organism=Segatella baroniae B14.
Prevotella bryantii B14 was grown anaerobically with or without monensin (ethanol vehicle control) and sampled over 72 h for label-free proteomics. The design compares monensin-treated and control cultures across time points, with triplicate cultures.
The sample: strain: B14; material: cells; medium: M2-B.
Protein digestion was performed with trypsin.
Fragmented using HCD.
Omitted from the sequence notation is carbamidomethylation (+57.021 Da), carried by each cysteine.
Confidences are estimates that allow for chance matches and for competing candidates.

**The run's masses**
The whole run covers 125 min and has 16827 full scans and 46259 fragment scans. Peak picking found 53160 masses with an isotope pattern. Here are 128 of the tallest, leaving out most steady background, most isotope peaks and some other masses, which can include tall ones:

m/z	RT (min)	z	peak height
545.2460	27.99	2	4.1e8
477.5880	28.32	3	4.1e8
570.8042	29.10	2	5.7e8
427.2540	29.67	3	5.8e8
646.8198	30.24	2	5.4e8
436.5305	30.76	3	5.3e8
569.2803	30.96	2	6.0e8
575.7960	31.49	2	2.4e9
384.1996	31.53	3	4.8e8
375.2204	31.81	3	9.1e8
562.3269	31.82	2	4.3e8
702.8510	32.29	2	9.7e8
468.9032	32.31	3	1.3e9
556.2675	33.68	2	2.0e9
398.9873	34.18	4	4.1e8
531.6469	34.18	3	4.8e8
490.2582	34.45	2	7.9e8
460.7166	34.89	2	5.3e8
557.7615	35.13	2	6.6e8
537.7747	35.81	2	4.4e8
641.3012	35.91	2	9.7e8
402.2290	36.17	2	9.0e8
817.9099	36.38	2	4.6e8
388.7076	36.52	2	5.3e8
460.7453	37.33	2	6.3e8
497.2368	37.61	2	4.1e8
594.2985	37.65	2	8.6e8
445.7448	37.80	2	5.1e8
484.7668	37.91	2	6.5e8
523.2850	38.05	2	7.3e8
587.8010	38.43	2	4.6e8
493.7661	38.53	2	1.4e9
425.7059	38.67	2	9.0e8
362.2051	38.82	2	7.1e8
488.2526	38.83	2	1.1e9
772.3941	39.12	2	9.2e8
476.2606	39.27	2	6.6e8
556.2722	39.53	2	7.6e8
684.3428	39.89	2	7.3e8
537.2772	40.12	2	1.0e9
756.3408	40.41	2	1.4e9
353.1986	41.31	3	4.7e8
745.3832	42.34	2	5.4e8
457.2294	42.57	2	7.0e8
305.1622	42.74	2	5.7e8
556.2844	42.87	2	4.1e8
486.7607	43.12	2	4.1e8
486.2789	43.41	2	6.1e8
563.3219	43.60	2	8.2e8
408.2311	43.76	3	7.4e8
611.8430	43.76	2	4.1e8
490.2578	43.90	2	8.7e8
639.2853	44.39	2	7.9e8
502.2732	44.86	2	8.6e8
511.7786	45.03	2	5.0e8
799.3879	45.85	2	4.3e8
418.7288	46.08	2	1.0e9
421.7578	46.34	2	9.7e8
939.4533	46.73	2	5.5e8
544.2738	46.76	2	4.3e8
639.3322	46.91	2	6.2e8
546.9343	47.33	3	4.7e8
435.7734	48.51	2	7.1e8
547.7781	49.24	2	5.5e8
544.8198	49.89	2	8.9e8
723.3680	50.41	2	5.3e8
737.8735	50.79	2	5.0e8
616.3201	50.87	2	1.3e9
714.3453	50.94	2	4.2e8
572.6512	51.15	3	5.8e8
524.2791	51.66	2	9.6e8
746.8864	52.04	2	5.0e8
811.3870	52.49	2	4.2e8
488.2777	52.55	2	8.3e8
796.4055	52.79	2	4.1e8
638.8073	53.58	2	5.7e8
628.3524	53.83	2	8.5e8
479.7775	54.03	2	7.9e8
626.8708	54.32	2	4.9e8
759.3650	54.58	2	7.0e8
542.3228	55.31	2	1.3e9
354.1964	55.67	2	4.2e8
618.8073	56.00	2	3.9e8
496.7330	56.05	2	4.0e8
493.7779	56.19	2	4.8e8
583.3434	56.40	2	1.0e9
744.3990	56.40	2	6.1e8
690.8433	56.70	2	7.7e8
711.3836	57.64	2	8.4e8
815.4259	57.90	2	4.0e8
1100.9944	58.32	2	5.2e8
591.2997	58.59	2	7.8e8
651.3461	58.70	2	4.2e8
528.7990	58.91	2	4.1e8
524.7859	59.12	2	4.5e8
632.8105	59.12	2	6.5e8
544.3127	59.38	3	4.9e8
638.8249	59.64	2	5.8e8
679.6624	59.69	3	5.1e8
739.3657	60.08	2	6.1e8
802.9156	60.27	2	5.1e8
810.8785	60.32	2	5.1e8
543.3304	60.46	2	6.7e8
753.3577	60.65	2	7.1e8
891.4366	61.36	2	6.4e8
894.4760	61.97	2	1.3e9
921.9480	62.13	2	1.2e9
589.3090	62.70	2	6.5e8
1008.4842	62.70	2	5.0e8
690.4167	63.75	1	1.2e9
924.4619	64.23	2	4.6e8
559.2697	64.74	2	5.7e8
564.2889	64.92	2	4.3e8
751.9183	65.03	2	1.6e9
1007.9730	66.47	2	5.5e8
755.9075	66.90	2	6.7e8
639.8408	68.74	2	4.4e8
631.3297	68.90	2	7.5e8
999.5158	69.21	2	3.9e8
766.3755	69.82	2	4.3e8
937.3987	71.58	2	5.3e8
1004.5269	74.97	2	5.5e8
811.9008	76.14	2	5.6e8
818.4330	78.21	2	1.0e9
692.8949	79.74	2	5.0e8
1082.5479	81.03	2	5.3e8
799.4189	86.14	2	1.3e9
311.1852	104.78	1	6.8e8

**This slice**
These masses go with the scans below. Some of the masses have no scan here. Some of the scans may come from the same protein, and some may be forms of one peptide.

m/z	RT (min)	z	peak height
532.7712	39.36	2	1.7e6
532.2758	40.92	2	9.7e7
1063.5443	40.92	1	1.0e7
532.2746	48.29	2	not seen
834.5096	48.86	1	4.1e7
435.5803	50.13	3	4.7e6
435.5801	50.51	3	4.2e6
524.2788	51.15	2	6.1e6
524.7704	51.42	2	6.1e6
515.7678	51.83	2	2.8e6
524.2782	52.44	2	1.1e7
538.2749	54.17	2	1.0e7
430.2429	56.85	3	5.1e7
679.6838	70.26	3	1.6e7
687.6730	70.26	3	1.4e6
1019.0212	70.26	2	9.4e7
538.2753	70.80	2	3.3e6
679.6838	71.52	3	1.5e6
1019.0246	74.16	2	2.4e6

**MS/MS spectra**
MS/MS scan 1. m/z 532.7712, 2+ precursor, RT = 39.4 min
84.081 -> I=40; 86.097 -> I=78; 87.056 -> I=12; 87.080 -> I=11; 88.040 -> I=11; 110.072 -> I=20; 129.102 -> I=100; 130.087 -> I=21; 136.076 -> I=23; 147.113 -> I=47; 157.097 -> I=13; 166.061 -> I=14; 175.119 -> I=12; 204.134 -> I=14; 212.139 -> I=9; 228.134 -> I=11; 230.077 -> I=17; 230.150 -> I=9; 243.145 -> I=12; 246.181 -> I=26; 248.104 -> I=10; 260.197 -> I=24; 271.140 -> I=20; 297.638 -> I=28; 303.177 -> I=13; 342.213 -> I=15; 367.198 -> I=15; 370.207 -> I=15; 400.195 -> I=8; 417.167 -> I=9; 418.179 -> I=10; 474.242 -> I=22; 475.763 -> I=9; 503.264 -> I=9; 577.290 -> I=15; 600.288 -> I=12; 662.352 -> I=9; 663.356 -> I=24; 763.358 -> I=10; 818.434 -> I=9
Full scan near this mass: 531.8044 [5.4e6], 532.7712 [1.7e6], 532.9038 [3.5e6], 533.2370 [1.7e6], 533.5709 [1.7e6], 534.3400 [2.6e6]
Hits:
#1 INM(+15.99)ISN(+0.98)DLK | 0.90
From: Putative lipoprotein (PBR_1964, D8DWD4, Segatella baroniae)
Annotation: 147.113 (y1) | 260.197 (y2) | 577.290 (y5) | 228.134 (b2) | 129.102 (y1-H2O) | 130.087 (y1-NH3) | 84.081 (K-NH3 immonium) | 86.097 (L/I immonium) | 87.056 (N immonium) | 88.040 (D immonium)

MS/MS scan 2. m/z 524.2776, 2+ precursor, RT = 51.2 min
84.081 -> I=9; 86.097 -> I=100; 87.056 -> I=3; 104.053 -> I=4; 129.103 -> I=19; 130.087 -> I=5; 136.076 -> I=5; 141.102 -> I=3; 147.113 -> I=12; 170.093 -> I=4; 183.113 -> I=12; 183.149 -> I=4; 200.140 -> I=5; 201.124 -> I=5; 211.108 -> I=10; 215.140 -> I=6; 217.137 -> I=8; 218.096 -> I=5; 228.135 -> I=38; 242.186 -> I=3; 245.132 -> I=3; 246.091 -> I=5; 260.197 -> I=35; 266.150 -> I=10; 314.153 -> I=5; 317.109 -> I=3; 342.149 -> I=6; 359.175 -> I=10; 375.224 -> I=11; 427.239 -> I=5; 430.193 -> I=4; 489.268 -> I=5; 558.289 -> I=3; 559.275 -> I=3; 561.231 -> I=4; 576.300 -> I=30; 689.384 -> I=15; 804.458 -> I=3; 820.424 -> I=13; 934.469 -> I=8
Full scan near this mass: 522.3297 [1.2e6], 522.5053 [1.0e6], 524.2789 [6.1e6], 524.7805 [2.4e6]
Compared with scan 1, this peptide measures about 16.99 Da lighter. Shared peaks include that scan's b2, y1 and y2.
Hits:
#1 INMISNDLK | 0.99
From: Putative lipoprotein (PBR_1964, D8DWD4, Segatella baroniae)
Annotation: 147.113 (y1) | 260.197 (y2) | 375.224 (y3) | 489.268 (y4) | 576.300 (y5) | 689.384 (y6) | 820.424 (y7) | 934.469 (y8) | 228.135 (b2) | 359.175 (b3) | 129.103 (y1-H2O) | 130.087 (y1-NH3) | 242.186 (y2-H2O) | 558.289 (y5-H2O) | 559.275 (y5-NH3) | 211.108 (b2-NH3) | 342.149 (b3-NH3) | 200.140 (a2) | 183.113 (int(IS-H2O)) | 201.124 (int(IS)) | 217.137 (int(MI-CO)) | 218.096 (int(NM-CO)) | 245.132 (int(MI)) | 246.091 (int(NM)) | 317.109 (int(SND)) | 430.193 (int(ISND)) | 84.081 (K-NH3 immonium) | 86.097 (L/I immonium) | 87.056 (N immonium) | 104.053 (M immonium)

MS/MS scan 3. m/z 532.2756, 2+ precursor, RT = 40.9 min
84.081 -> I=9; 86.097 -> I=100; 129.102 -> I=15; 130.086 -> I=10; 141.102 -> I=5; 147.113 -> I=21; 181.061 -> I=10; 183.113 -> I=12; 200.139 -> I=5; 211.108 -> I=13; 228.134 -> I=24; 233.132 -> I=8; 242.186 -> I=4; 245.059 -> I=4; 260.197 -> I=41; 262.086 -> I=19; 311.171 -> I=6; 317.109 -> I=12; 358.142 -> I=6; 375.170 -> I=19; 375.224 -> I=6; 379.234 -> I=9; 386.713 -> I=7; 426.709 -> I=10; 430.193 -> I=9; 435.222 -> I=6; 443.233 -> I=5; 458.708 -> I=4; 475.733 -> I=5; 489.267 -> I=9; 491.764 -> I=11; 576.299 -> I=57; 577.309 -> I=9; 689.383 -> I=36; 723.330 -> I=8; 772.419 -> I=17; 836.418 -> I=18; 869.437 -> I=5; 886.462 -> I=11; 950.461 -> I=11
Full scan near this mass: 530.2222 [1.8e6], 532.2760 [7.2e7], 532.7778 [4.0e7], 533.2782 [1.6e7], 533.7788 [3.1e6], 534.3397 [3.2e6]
Relative to scan 1, the neutral mass is about 0.99 Da lighter. Recurring here: scan 1's b2, y1 and y2. Moved by the same mass: scan 1's y5 to 576.299.
Hits:
#1 INM(+15.99)ISNDLK | 0.99
From: Putative lipoprotein (PBR_1964, D8DWD4, Segatella baroniae)
Annotation: 147.113 (y1) | 260.197 (y2) | 375.224 (y3) | 489.267 (y4) | 576.299 (y5) | 689.383 (y6) | 836.418 (y7) | 950.461 (y8) | 475.733 (y8²⁺) | 228.134 (b2) | 375.170 (b3) | 129.102 (y1-H2O) | 130.086 (y1-NH3) | 242.186 (y2-H2O) | 772.419 (y7-CH4SO) | 886.462 (y8-CH4SO) | 211.108 (b2-NH3) | 311.171 (b3-CH4SO) | 358.142 (b3-NH3) | 200.139 (a2) | 262.086 (int(NM(+15.99))) | 317.109 (int(SND)) | 430.193 (int(ISND)) | 84.081 (K-NH3 immonium) | 86.097 (L/I immonium)

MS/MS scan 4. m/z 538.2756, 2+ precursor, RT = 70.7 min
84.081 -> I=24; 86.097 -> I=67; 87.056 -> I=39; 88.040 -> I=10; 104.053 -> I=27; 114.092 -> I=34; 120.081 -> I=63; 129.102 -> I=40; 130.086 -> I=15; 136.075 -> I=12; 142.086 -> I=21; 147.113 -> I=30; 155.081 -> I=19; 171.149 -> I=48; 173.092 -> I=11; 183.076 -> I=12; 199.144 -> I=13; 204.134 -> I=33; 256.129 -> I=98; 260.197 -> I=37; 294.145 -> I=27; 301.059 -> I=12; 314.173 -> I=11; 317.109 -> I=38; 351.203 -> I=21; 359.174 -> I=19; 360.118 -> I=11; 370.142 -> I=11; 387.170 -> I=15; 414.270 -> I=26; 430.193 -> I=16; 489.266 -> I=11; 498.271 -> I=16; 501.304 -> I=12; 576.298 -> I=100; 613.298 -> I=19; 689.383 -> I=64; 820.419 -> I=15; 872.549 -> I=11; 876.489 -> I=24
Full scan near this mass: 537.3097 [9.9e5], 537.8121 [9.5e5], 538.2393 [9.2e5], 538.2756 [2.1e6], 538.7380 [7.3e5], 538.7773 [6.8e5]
Compared with scan 2, the neutral mass is about 28.00 Da heavier. Recurring here: that scan's y1, y2, y4, y5, y6 and y7. Moved by the same mass: scan 2's b2 to 256.129, b3 to 387.170.
Hits:
#1 (+27.99)-INMISNDLK | 0.85
From: Putative lipoprotein (PBR_1964, D8DWD4, Segatella baroniae)
Annotation: 147.113 (y1) | 260.197 (y2) | 489.266 (y4) | 576.298 (y5) | 689.383 (y6) | 820.419 (y7) | 142.086 (b1) | 256.129 (b2) | 387.170 (b3) | 129.102 (y1-H2O) | 130.086 (y1-NH3) | 370.142 (b3-NH3) | 114.092 (a1) | 359.174 (a3) | 317.109 (int(SND)) | 430.193 (int(ISND)) | 84.081 (K-NH3 immonium) | 86.097 (L/I immonium) | 87.056 (N immonium) | 88.040 (D immonium) | 104.053 (M immonium)

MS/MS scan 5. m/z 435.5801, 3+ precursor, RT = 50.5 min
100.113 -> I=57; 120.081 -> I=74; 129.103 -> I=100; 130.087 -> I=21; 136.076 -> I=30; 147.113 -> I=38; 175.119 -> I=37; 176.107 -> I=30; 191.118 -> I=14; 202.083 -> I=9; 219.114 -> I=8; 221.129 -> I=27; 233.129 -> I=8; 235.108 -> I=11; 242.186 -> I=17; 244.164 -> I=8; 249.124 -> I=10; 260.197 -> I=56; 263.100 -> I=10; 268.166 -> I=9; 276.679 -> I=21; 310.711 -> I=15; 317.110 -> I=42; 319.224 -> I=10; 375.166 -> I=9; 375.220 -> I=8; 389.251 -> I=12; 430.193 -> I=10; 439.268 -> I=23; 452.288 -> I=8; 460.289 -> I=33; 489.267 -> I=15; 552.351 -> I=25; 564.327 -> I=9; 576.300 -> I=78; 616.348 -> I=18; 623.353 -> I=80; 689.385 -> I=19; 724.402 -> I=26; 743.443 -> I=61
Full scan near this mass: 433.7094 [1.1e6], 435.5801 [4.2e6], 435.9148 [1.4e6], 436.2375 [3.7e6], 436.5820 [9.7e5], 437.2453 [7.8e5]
Relative to scan 3, this peptide measures about 241.18 Da heavier. The peaks in common include scan 3's y1, y2, y3, y4, y5 and y6. Shifted by that mass: scan 3's b3 to 616.348 (b5 here).
Hits:
#1 LKINM(+15.99)ISNDLK | 0.99
From: Putative lipoprotein (PBR_1964, D8DWD4, Segatella baroniae)
Annotation: 147.113 (y1) | 260.197 (y2) | 375.220 (y3) | 489.267 (y4) | 576.300 (y5) | 689.385 (y6) | 242.186 (b2) | 616.348 (b5) | 129.103 (y1-H2O) | 130.087 (y1-NH3) | 452.288 (b4-NH3) | 552.351 (b5-CH4SO) | 317.110 (int(SND)) | 430.193 (int(ISND))
Likely co-fragmented peptide: FTYALTR, 2+, precursor 436.24. Ions: 175.119 (y1) | 249.124 (b2) | 389.251 (y3) | 460.289 (y4) | 623.353 (y5) | 724.402 (y6)

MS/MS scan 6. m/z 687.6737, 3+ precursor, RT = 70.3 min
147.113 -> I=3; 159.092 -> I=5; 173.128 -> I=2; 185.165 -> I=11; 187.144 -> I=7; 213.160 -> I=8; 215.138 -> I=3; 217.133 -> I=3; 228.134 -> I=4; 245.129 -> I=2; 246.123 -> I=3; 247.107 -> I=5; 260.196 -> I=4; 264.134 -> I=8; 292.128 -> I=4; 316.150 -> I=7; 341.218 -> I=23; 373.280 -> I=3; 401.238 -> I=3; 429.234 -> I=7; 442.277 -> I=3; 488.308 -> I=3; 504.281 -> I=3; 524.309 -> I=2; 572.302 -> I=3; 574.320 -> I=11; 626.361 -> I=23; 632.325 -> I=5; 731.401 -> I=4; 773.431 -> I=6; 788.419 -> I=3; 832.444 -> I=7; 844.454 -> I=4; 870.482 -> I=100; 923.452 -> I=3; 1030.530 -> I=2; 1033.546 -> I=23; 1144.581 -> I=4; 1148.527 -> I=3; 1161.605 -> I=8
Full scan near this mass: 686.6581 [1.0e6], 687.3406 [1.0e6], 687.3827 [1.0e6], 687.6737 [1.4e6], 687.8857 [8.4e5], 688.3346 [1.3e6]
Hits:
#1 LTYNDVEIGSITVNEELK with an aluminium ion in place of three protons (+23.958 Da) (unlocalised) | 0.40
From: Putative lipoprotein (PBR_1964, D8DWD4, Segatella baroniae), if the peptide is right
Annotation: 147.113 (y1) | 260.196 (y2) | 632.325 (y5) | 731.401 (y6) | 832.444 (y7) | 215.138 (b2) | 187.144 (a2)

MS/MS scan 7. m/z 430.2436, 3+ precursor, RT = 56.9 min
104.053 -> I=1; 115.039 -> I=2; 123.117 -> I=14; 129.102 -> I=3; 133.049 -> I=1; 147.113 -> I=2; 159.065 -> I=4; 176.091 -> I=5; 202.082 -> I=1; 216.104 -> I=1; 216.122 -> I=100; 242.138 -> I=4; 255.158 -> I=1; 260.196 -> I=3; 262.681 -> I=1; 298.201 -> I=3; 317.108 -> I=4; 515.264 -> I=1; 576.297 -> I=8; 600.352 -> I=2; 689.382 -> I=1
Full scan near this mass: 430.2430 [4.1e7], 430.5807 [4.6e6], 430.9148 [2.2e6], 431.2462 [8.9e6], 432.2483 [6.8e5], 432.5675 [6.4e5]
Against scan 5, the neutral mass is about 16.01 Da lighter. Shared peaks include that scan's y1, y2, y5 and y6. Shifted by that mass: scan 5's b5 to 600.352.
Hits:
#1 LKINMISNDLK | 0.90
From: Putative lipoprotein (PBR_1964, D8DWD4, Segatella baroniae)
Annotation: 147.113 (y1) | 260.196 (y2) | 576.297 (y5) | 689.382 (y6) | 600.352 (b5) | 129.102 (y1-H2O) | 104.053 (M immonium)

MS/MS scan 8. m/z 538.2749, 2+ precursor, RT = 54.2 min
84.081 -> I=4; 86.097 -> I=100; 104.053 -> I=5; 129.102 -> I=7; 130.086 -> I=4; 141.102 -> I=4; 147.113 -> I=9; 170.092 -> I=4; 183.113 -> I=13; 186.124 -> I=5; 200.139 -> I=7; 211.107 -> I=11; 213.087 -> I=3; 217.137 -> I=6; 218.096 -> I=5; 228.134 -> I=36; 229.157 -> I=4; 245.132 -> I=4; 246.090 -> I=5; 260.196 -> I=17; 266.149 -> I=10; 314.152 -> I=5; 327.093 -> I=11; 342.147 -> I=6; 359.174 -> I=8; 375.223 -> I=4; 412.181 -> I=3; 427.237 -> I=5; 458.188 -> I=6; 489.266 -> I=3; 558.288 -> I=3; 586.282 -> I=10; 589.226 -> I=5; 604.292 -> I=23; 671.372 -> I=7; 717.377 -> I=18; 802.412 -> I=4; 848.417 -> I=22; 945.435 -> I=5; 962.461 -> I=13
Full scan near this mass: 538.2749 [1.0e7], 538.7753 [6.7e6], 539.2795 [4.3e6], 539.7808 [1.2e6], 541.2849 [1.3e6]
The same precursor as scan 4, but 16 min earlier. A modification may sit on another residue here, which would move the fragments between the two sites. Recurring here: scan 4's y1, y2 and y4.
Hits:
#1 INMIS(+27.99)NDLK | 0.90
From: Putative lipoprotein (PBR_1964, D8DWD4, Segatella baroniae)
Annotation: 147.113 (y1) | 260.196 (y2) | 375.223 (y3) | 489.266 (y4) | 604.292 (y5) | 717.377 (y6) | 848.417 (y7) | 962.461 (y8) | 228.134 (b2) | 359.174 (b3) | 129.102 (y1-H2O) | 130.086 (y1-NH3) | 586.282 (y5-H2O) | 945.435 (y8-NH3) | 211.107 (b2-NH3) | 342.147 (b3-NH3) | 200.139 (a2) | 217.137 (int(MI-CO)) | 218.096 (int(NM-CO)) | 245.132 (int(MI)) | 246.090 (int(NM)) | 458.188 (int(IS(+27.99)ND)) | 84.081 (K-NH3 immonium) | 86.097 (L/I immonium) | 104.053 (M immonium)

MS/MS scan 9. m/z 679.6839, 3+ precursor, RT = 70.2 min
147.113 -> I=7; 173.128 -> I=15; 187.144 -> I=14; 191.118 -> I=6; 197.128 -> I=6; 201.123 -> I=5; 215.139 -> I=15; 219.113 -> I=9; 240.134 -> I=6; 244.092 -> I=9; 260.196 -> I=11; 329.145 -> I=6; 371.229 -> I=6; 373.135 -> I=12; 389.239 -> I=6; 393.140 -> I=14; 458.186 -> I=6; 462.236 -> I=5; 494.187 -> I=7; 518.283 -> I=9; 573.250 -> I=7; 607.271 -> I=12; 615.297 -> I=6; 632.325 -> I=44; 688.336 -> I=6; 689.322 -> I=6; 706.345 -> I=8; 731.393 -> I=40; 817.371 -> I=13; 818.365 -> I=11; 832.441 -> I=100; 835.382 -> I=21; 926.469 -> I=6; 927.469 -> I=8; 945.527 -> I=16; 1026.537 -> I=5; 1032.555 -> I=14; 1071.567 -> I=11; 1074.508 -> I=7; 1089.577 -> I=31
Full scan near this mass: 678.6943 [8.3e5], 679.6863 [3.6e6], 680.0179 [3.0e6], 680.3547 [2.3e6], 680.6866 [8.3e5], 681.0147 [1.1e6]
Hits:
#1 LTYNDVEIGSITVNEELK | 0.99
From: Putative lipoprotein (PBR_1964, D8DWD4, Segatella baroniae)
Annotation: 147.113 (y1) | 260.196 (y2) | 389.239 (y3) | 518.283 (y4) | 632.325 (y5) | 731.393 (y6) | 832.441 (y7) | 945.527 (y8) | 1032.555 (y9) | 1089.577 (y10) | 215.139 (b2) | 607.271 (b5) | 706.345 (b6) | 835.382 (b7) | 371.229 (y3-H2O) | 615.297 (y5-NH3) | 1071.567 (y10-H2O) | 197.128 (b2-H2O) | 688.336 (b6-H2O) | 817.371 (b7-H2O) | 1074.508 (b10-H2O) | 187.144 (a2) | 173.128 (int(SI-CO)) | 201.123 (int(SI)) | 244.092 (int(NE)) | 329.145 (int(NDV)) | 373.135 (int(NEE)) | 393.140 (int(YND)) | 458.186 (int(NDVE)) | 494.187 (int(TYND))

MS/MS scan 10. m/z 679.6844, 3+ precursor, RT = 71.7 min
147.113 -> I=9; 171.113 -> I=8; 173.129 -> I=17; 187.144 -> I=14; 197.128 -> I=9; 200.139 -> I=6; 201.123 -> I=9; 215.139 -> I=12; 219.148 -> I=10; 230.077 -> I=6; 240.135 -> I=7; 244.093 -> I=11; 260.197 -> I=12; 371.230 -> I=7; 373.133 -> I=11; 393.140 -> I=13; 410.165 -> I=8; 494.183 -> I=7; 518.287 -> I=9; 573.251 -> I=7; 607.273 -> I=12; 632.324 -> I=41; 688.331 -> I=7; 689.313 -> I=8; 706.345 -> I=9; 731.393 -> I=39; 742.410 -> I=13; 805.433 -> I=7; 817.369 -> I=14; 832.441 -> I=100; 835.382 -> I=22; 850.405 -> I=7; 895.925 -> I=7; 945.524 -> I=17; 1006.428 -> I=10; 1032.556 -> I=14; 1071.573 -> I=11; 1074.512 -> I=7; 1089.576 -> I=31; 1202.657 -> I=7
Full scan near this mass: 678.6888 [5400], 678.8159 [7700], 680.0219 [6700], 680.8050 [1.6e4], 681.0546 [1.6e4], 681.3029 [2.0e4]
The same precursor as scan 9, but 2 min later. Shared peaks include scan 9's y2, y4, y5, y6, y7, y8, y9 and y10.
Hits:
#1 LTYNDVEIGSITVNEELK | 0.99
From: Putative lipoprotein (PBR_1964, D8DWD4, Segatella baroniae)
Annotation: 147.113 (y1) | 260.197 (y2) | 518.287 (y4) | 632.324 (y5) | 731.393 (y6) | 832.441 (y7) | 945.524 (y8) | 1032.556 (y9) | 1089.576 (y10) | 1202.657 (y11) | 215.139 (b2) | 607.273 (b5) | 706.345 (b6) | 835.382 (b7) | 371.230 (y3-H2O) | 1071.573 (y10-H2O) | 197.128 (b2-H2O) | 688.331 (b6-H2O) | 689.313 (b6-NH3) | 817.369 (b7-H2O) | 1074.512 (b10-H2O) | 187.144 (a2) | 171.113 (int(IG)) | 173.129 (int(SI-CO)) | 201.123 (int(SI)) | 230.077 (int(ND)) | 244.093 (int(NE)) | 373.133 (int(NEE)) | 393.140 (int(YND))

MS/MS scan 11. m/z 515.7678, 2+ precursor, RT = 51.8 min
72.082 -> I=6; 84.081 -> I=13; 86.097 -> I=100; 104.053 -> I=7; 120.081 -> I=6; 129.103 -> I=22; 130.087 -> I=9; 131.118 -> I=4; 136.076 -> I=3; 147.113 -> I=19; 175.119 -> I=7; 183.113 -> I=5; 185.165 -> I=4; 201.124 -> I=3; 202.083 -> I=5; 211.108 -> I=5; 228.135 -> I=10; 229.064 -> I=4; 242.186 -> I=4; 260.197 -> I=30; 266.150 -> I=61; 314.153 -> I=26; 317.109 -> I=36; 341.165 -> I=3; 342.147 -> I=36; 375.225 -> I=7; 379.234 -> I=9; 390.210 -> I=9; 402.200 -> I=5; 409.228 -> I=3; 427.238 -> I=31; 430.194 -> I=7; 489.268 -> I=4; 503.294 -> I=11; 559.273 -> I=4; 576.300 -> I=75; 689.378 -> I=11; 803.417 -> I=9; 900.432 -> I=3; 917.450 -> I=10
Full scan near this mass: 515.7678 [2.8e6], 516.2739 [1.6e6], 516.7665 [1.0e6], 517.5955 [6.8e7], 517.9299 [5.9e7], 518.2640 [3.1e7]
Hits: not identified

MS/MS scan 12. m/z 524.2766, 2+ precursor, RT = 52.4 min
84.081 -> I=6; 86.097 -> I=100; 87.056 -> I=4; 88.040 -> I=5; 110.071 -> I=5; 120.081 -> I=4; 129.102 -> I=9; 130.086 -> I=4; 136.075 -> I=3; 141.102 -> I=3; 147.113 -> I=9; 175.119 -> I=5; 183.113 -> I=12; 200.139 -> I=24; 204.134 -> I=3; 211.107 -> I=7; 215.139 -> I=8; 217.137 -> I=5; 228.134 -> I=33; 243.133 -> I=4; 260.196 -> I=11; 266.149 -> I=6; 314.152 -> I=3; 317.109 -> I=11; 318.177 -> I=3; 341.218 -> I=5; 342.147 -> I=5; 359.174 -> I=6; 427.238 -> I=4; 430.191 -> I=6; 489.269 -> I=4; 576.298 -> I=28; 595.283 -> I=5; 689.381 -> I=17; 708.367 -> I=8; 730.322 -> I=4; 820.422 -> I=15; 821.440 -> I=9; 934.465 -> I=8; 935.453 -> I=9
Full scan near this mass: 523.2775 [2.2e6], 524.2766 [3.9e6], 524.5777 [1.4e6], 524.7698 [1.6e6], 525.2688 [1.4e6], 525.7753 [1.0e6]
The same precursor as scan 2. Shared peaks include scan 2's b3, y1, y2, y4, y5, y6, y7 and y8.
Hits:
#1 INMISNDLK | 0.99
From: Putative lipoprotein (PBR_1964, D8DWD4, Segatella baroniae)
Annotation: 147.113 (y1) | 260.196 (y2) | 489.269 (y4) | 576.298 (y5) | 689.381 (y6) | 820.422 (y7) | 934.465 (y8) | 228.134 (b2) | 359.174 (b3) | 129.102 (y1-H2O) | 130.086 (y1-NH3) | 211.107 (b2-NH3) | 342.147 (b3-NH3) | 200.139 (a2) | 317.109 (int(SND)) | 430.191 (int(ISND)) | 84.081 (K-NH3 immonium) | 86.097 (L/I immonium) | 87.056 (N immonium) | 88.040 (D immonium)

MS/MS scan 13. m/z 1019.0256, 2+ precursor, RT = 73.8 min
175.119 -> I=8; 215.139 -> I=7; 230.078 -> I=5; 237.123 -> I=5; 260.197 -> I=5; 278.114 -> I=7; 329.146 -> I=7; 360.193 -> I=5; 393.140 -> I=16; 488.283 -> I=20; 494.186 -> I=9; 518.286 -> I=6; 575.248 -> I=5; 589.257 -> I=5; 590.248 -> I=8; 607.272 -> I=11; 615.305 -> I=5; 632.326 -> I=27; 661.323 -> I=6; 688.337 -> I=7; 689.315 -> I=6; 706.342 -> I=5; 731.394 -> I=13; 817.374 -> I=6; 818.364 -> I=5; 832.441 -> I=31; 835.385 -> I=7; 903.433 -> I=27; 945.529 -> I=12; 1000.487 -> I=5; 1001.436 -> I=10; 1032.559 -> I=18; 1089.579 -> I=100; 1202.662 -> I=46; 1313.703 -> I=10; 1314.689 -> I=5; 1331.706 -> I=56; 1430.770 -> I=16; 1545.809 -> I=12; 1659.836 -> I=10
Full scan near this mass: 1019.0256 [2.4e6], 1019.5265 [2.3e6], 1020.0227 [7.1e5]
The same neutral mass as scan 10, at another charge, but 2 min later. Recurring here: that scan's y4, y5, y6, y7, y8, y9, y10 and y11.
Hits:
#1 LTYNDVEIGSITVNEELK | 0.99
From: Putative lipoprotein (PBR_1964, D8DWD4, Segatella baroniae)
Annotation: 260.197 (y2) | 518.286 (y4) | 632.326 (y5) | 731.394 (y6) | 832.441 (y7) | 945.529 (y8) | 1032.559 (y9) | 1089.579 (y10) | 1202.662 (y11) | 1331.706 (y12) | 1430.770 (y13) | 1545.809 (y14) | 1659.836 (y15) | 215.139 (b2) | 607.272 (b5) | 706.342 (b6) | 835.385 (b7) | 615.305 (y5-NH3) | 1313.703 (y12-H2O) | 1314.689 (y12-NH3) | 360.193 (b3-H2O) | 589.257 (b5-H2O) | 590.248 (b5-NH3) | 688.337 (b6-H2O) | 689.315 (b6-NH3) | 817.374 (b7-H2O) | 818.364 (b7-NH3) | 230.078 (int(ND)) | 278.114 (int(YN)) | 329.146 (int(NDV)) | 393.140 (int(YND)) | 494.186 (int(TYND))

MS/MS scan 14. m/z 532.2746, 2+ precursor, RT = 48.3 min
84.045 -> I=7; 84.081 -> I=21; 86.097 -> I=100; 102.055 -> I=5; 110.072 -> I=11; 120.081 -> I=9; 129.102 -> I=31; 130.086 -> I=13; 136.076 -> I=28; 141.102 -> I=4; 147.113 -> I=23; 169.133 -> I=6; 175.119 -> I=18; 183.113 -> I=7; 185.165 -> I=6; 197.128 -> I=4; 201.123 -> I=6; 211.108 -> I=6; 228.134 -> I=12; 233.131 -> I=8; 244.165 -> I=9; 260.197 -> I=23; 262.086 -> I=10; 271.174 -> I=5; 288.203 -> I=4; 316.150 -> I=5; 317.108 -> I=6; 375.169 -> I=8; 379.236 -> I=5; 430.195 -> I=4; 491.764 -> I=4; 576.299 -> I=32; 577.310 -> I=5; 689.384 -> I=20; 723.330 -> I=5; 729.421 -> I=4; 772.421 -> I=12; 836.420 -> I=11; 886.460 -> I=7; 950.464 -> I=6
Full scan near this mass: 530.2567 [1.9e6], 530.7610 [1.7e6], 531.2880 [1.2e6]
The same precursor as scan 3, but 7 min later. Recurring here: scan 3's b2, b3, y1, y2, y5, y6, y7 and y8.
Hits:
#1 INM(+15.99)ISNDLK | 0.99
From: Putative lipoprotein (PBR_1964, D8DWD4, Segatella baroniae)
Annotation: 147.113 (y1) | 260.197 (y2) | 576.299 (y5) | 689.384 (y6) | 836.420 (y7) | 950.464 (y8) | 228.134 (b2) | 375.169 (b3) | 129.102 (y1-H2O) | 130.086 (y1-NH3) | 772.421 (y7-CH4SO) | 886.460 (y8-CH4SO) | 211.108 (b2-NH3) | 183.113 (int(IS-H2O)) | 201.123 (int(IS)) | 262.086 (int(NM(+15.99))) | 317.108 (int(SND)) | 430.195 (int(ISND)) | 84.081 (K-NH3 immonium) | 86.097 (L/I immonium)

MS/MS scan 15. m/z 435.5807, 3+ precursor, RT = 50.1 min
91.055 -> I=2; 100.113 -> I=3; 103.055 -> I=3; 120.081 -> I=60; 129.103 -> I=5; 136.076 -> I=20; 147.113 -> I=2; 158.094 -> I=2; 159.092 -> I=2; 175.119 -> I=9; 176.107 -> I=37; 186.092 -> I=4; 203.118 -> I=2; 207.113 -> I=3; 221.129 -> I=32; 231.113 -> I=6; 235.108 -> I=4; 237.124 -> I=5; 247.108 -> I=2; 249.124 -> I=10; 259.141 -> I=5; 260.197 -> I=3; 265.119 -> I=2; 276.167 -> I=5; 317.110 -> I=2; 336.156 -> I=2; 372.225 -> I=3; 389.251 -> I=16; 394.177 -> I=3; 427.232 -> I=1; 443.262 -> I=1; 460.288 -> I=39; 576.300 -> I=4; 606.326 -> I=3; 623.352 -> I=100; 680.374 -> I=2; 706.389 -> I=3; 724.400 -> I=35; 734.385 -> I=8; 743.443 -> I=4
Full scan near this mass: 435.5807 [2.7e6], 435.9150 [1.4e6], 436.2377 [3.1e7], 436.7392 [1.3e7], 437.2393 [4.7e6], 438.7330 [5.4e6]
Same precursor as scan 5 and at about the same time. Recurring here: that scan's y1, y2 and y5.
Hits:
#1 LKINM(+15.99)ISNDLK | 0.90
From: Putative lipoprotein (PBR_1964, D8DWD4, Segatella baroniae)
Annotation: 147.113 (y1) | 260.197 (y2) | 576.300 (y5) | 129.103 (y1-H2O)
Likely co-fragmented peptide: FTYALTR, 2+, precursor 436.24. Ions: 175.119 (y1) | 249.124 (b2) | 276.167 (y2) | 389.251 (y3) | 460.288 (y4) | 623.352 (y5) | 724.400 (y6)

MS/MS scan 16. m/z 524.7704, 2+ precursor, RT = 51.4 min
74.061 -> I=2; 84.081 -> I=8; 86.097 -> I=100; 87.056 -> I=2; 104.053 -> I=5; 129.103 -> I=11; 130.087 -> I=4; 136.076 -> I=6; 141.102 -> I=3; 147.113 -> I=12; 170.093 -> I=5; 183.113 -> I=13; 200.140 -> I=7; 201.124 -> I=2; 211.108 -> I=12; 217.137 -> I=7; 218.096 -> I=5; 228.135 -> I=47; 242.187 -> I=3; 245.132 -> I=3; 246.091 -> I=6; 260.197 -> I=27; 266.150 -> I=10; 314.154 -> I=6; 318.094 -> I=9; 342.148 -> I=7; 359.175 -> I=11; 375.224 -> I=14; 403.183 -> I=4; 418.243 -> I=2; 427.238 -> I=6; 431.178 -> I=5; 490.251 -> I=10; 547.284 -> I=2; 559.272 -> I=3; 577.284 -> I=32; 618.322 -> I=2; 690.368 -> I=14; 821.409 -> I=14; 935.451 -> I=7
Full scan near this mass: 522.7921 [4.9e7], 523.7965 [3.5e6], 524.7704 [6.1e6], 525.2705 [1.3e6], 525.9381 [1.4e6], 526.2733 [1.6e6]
Relative to scan 2, this peptide measures about 0.99 Da heavier. The peaks in common include scan 2's b2, b3, y1, y2 and y3. Moved by the same mass: scan 2's y4 to 490.251, y5 to 577.284, y6 to 690.368, y7 to 821.409, y8 to 935.451.
Hits:
#1 INMISN(+0.98)DLK | 0.99
From: Putative lipoprotein (PBR_1964, D8DWD4, Segatella baroniae)
Annotation: 147.113 (y1) | 260.197 (y2) | 375.224 (y3) | 490.251 (y4) | 577.284 (y5) | 690.368 (y6) | 821.409 (y7) | 935.451 (y8) | 228.135 (b2) | 359.175 (b3) | 129.103 (y1-H2O) | 130.087 (y1-NH3) | 242.187 (y2-H2O) | 559.272 (y5-H2O) | 211.108 (b2-NH3) | 342.148 (b3-NH3) | 200.140 (a2) | 183.113 (int(IS-H2O)) | 201.124 (int(IS)) | 217.137 (int(MI-CO)) | 218.096 (int(NM-CO)) | 245.132 (int(MI)) | 246.091 (int(NM)) | 318.094 (int(SN(+0.98)D)) | 431.178 (int(ISN(+0.98)D)) | 84.081 (K-NH3 immonium) | 86.097 (L/I immonium) | 87.056 (N immonium) | 104.053 (M immonium)

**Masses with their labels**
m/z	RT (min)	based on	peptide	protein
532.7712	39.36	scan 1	INM(+15.99)ISN(+0.98)DLK	Putative lipoprotein (D8DWD4)
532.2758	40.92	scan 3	INM(+15.99)ISNDLK	Putative lipoprotein (D8DWD4)
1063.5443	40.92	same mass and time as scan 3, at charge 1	INM(+15.99)ISNDLK	Putative lipoprotein (D8DWD4)
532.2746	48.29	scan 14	INM(+15.99)ISNDLK	Putative lipoprotein (D8DWD4)
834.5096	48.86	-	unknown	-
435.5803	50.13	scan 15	LKINM(+15.99)ISNDLK	Putative lipoprotein (D8DWD4)
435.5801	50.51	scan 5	LKINM(+15.99)ISNDLK	Putative lipoprotein (D8DWD4)
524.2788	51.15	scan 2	INMISNDLK	Putative lipoprotein (D8DWD4)
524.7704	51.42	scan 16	INMISN(+0.98)DLK	Putative lipoprotein (D8DWD4)
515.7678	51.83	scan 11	unknown	-
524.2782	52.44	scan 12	INMISNDLK	Putative lipoprotein (D8DWD4)
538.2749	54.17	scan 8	INMIS(+27.99)NDLK	Putative lipoprotein (D8DWD4)
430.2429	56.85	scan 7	LKINMISNDLK	Putative lipoprotein (D8DWD4)
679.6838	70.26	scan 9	LTYNDVEIGSITVNEELK	Putative lipoprotein (D8DWD4)
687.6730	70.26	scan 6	LTYNDVEIGSITVNEELK, carrying an aluminium ion in place of three protons (+23.958 Da) at an undetermined site (only a guess)	Putative lipoprotein (D8DWD4), if the peptide is right
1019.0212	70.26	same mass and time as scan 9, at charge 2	LTYNDVEIGSITVNEELK	Putative lipoprotein (D8DWD4)
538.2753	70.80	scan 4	(+27.99)-INMISNDLK	Putative lipoprotein (D8DWD4)
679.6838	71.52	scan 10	LTYNDVEIGSITVNEELK	Putative lipoprotein (D8DWD4)
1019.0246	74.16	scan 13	LTYNDVEIGSITVNEELK	Putative lipoprotein (D8DWD4)

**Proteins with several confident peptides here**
- Scans 1, 2, 3, 4, 5, 7, 8, 9, 10, 12, 13, 14, 15 and 16: 3 peptides of Putative lipoprotein (PBR_1964, D8DWD4, Segatella baroniae). These scans cover residues 405-433 of its 637 residues. Scan 6 may belong here too.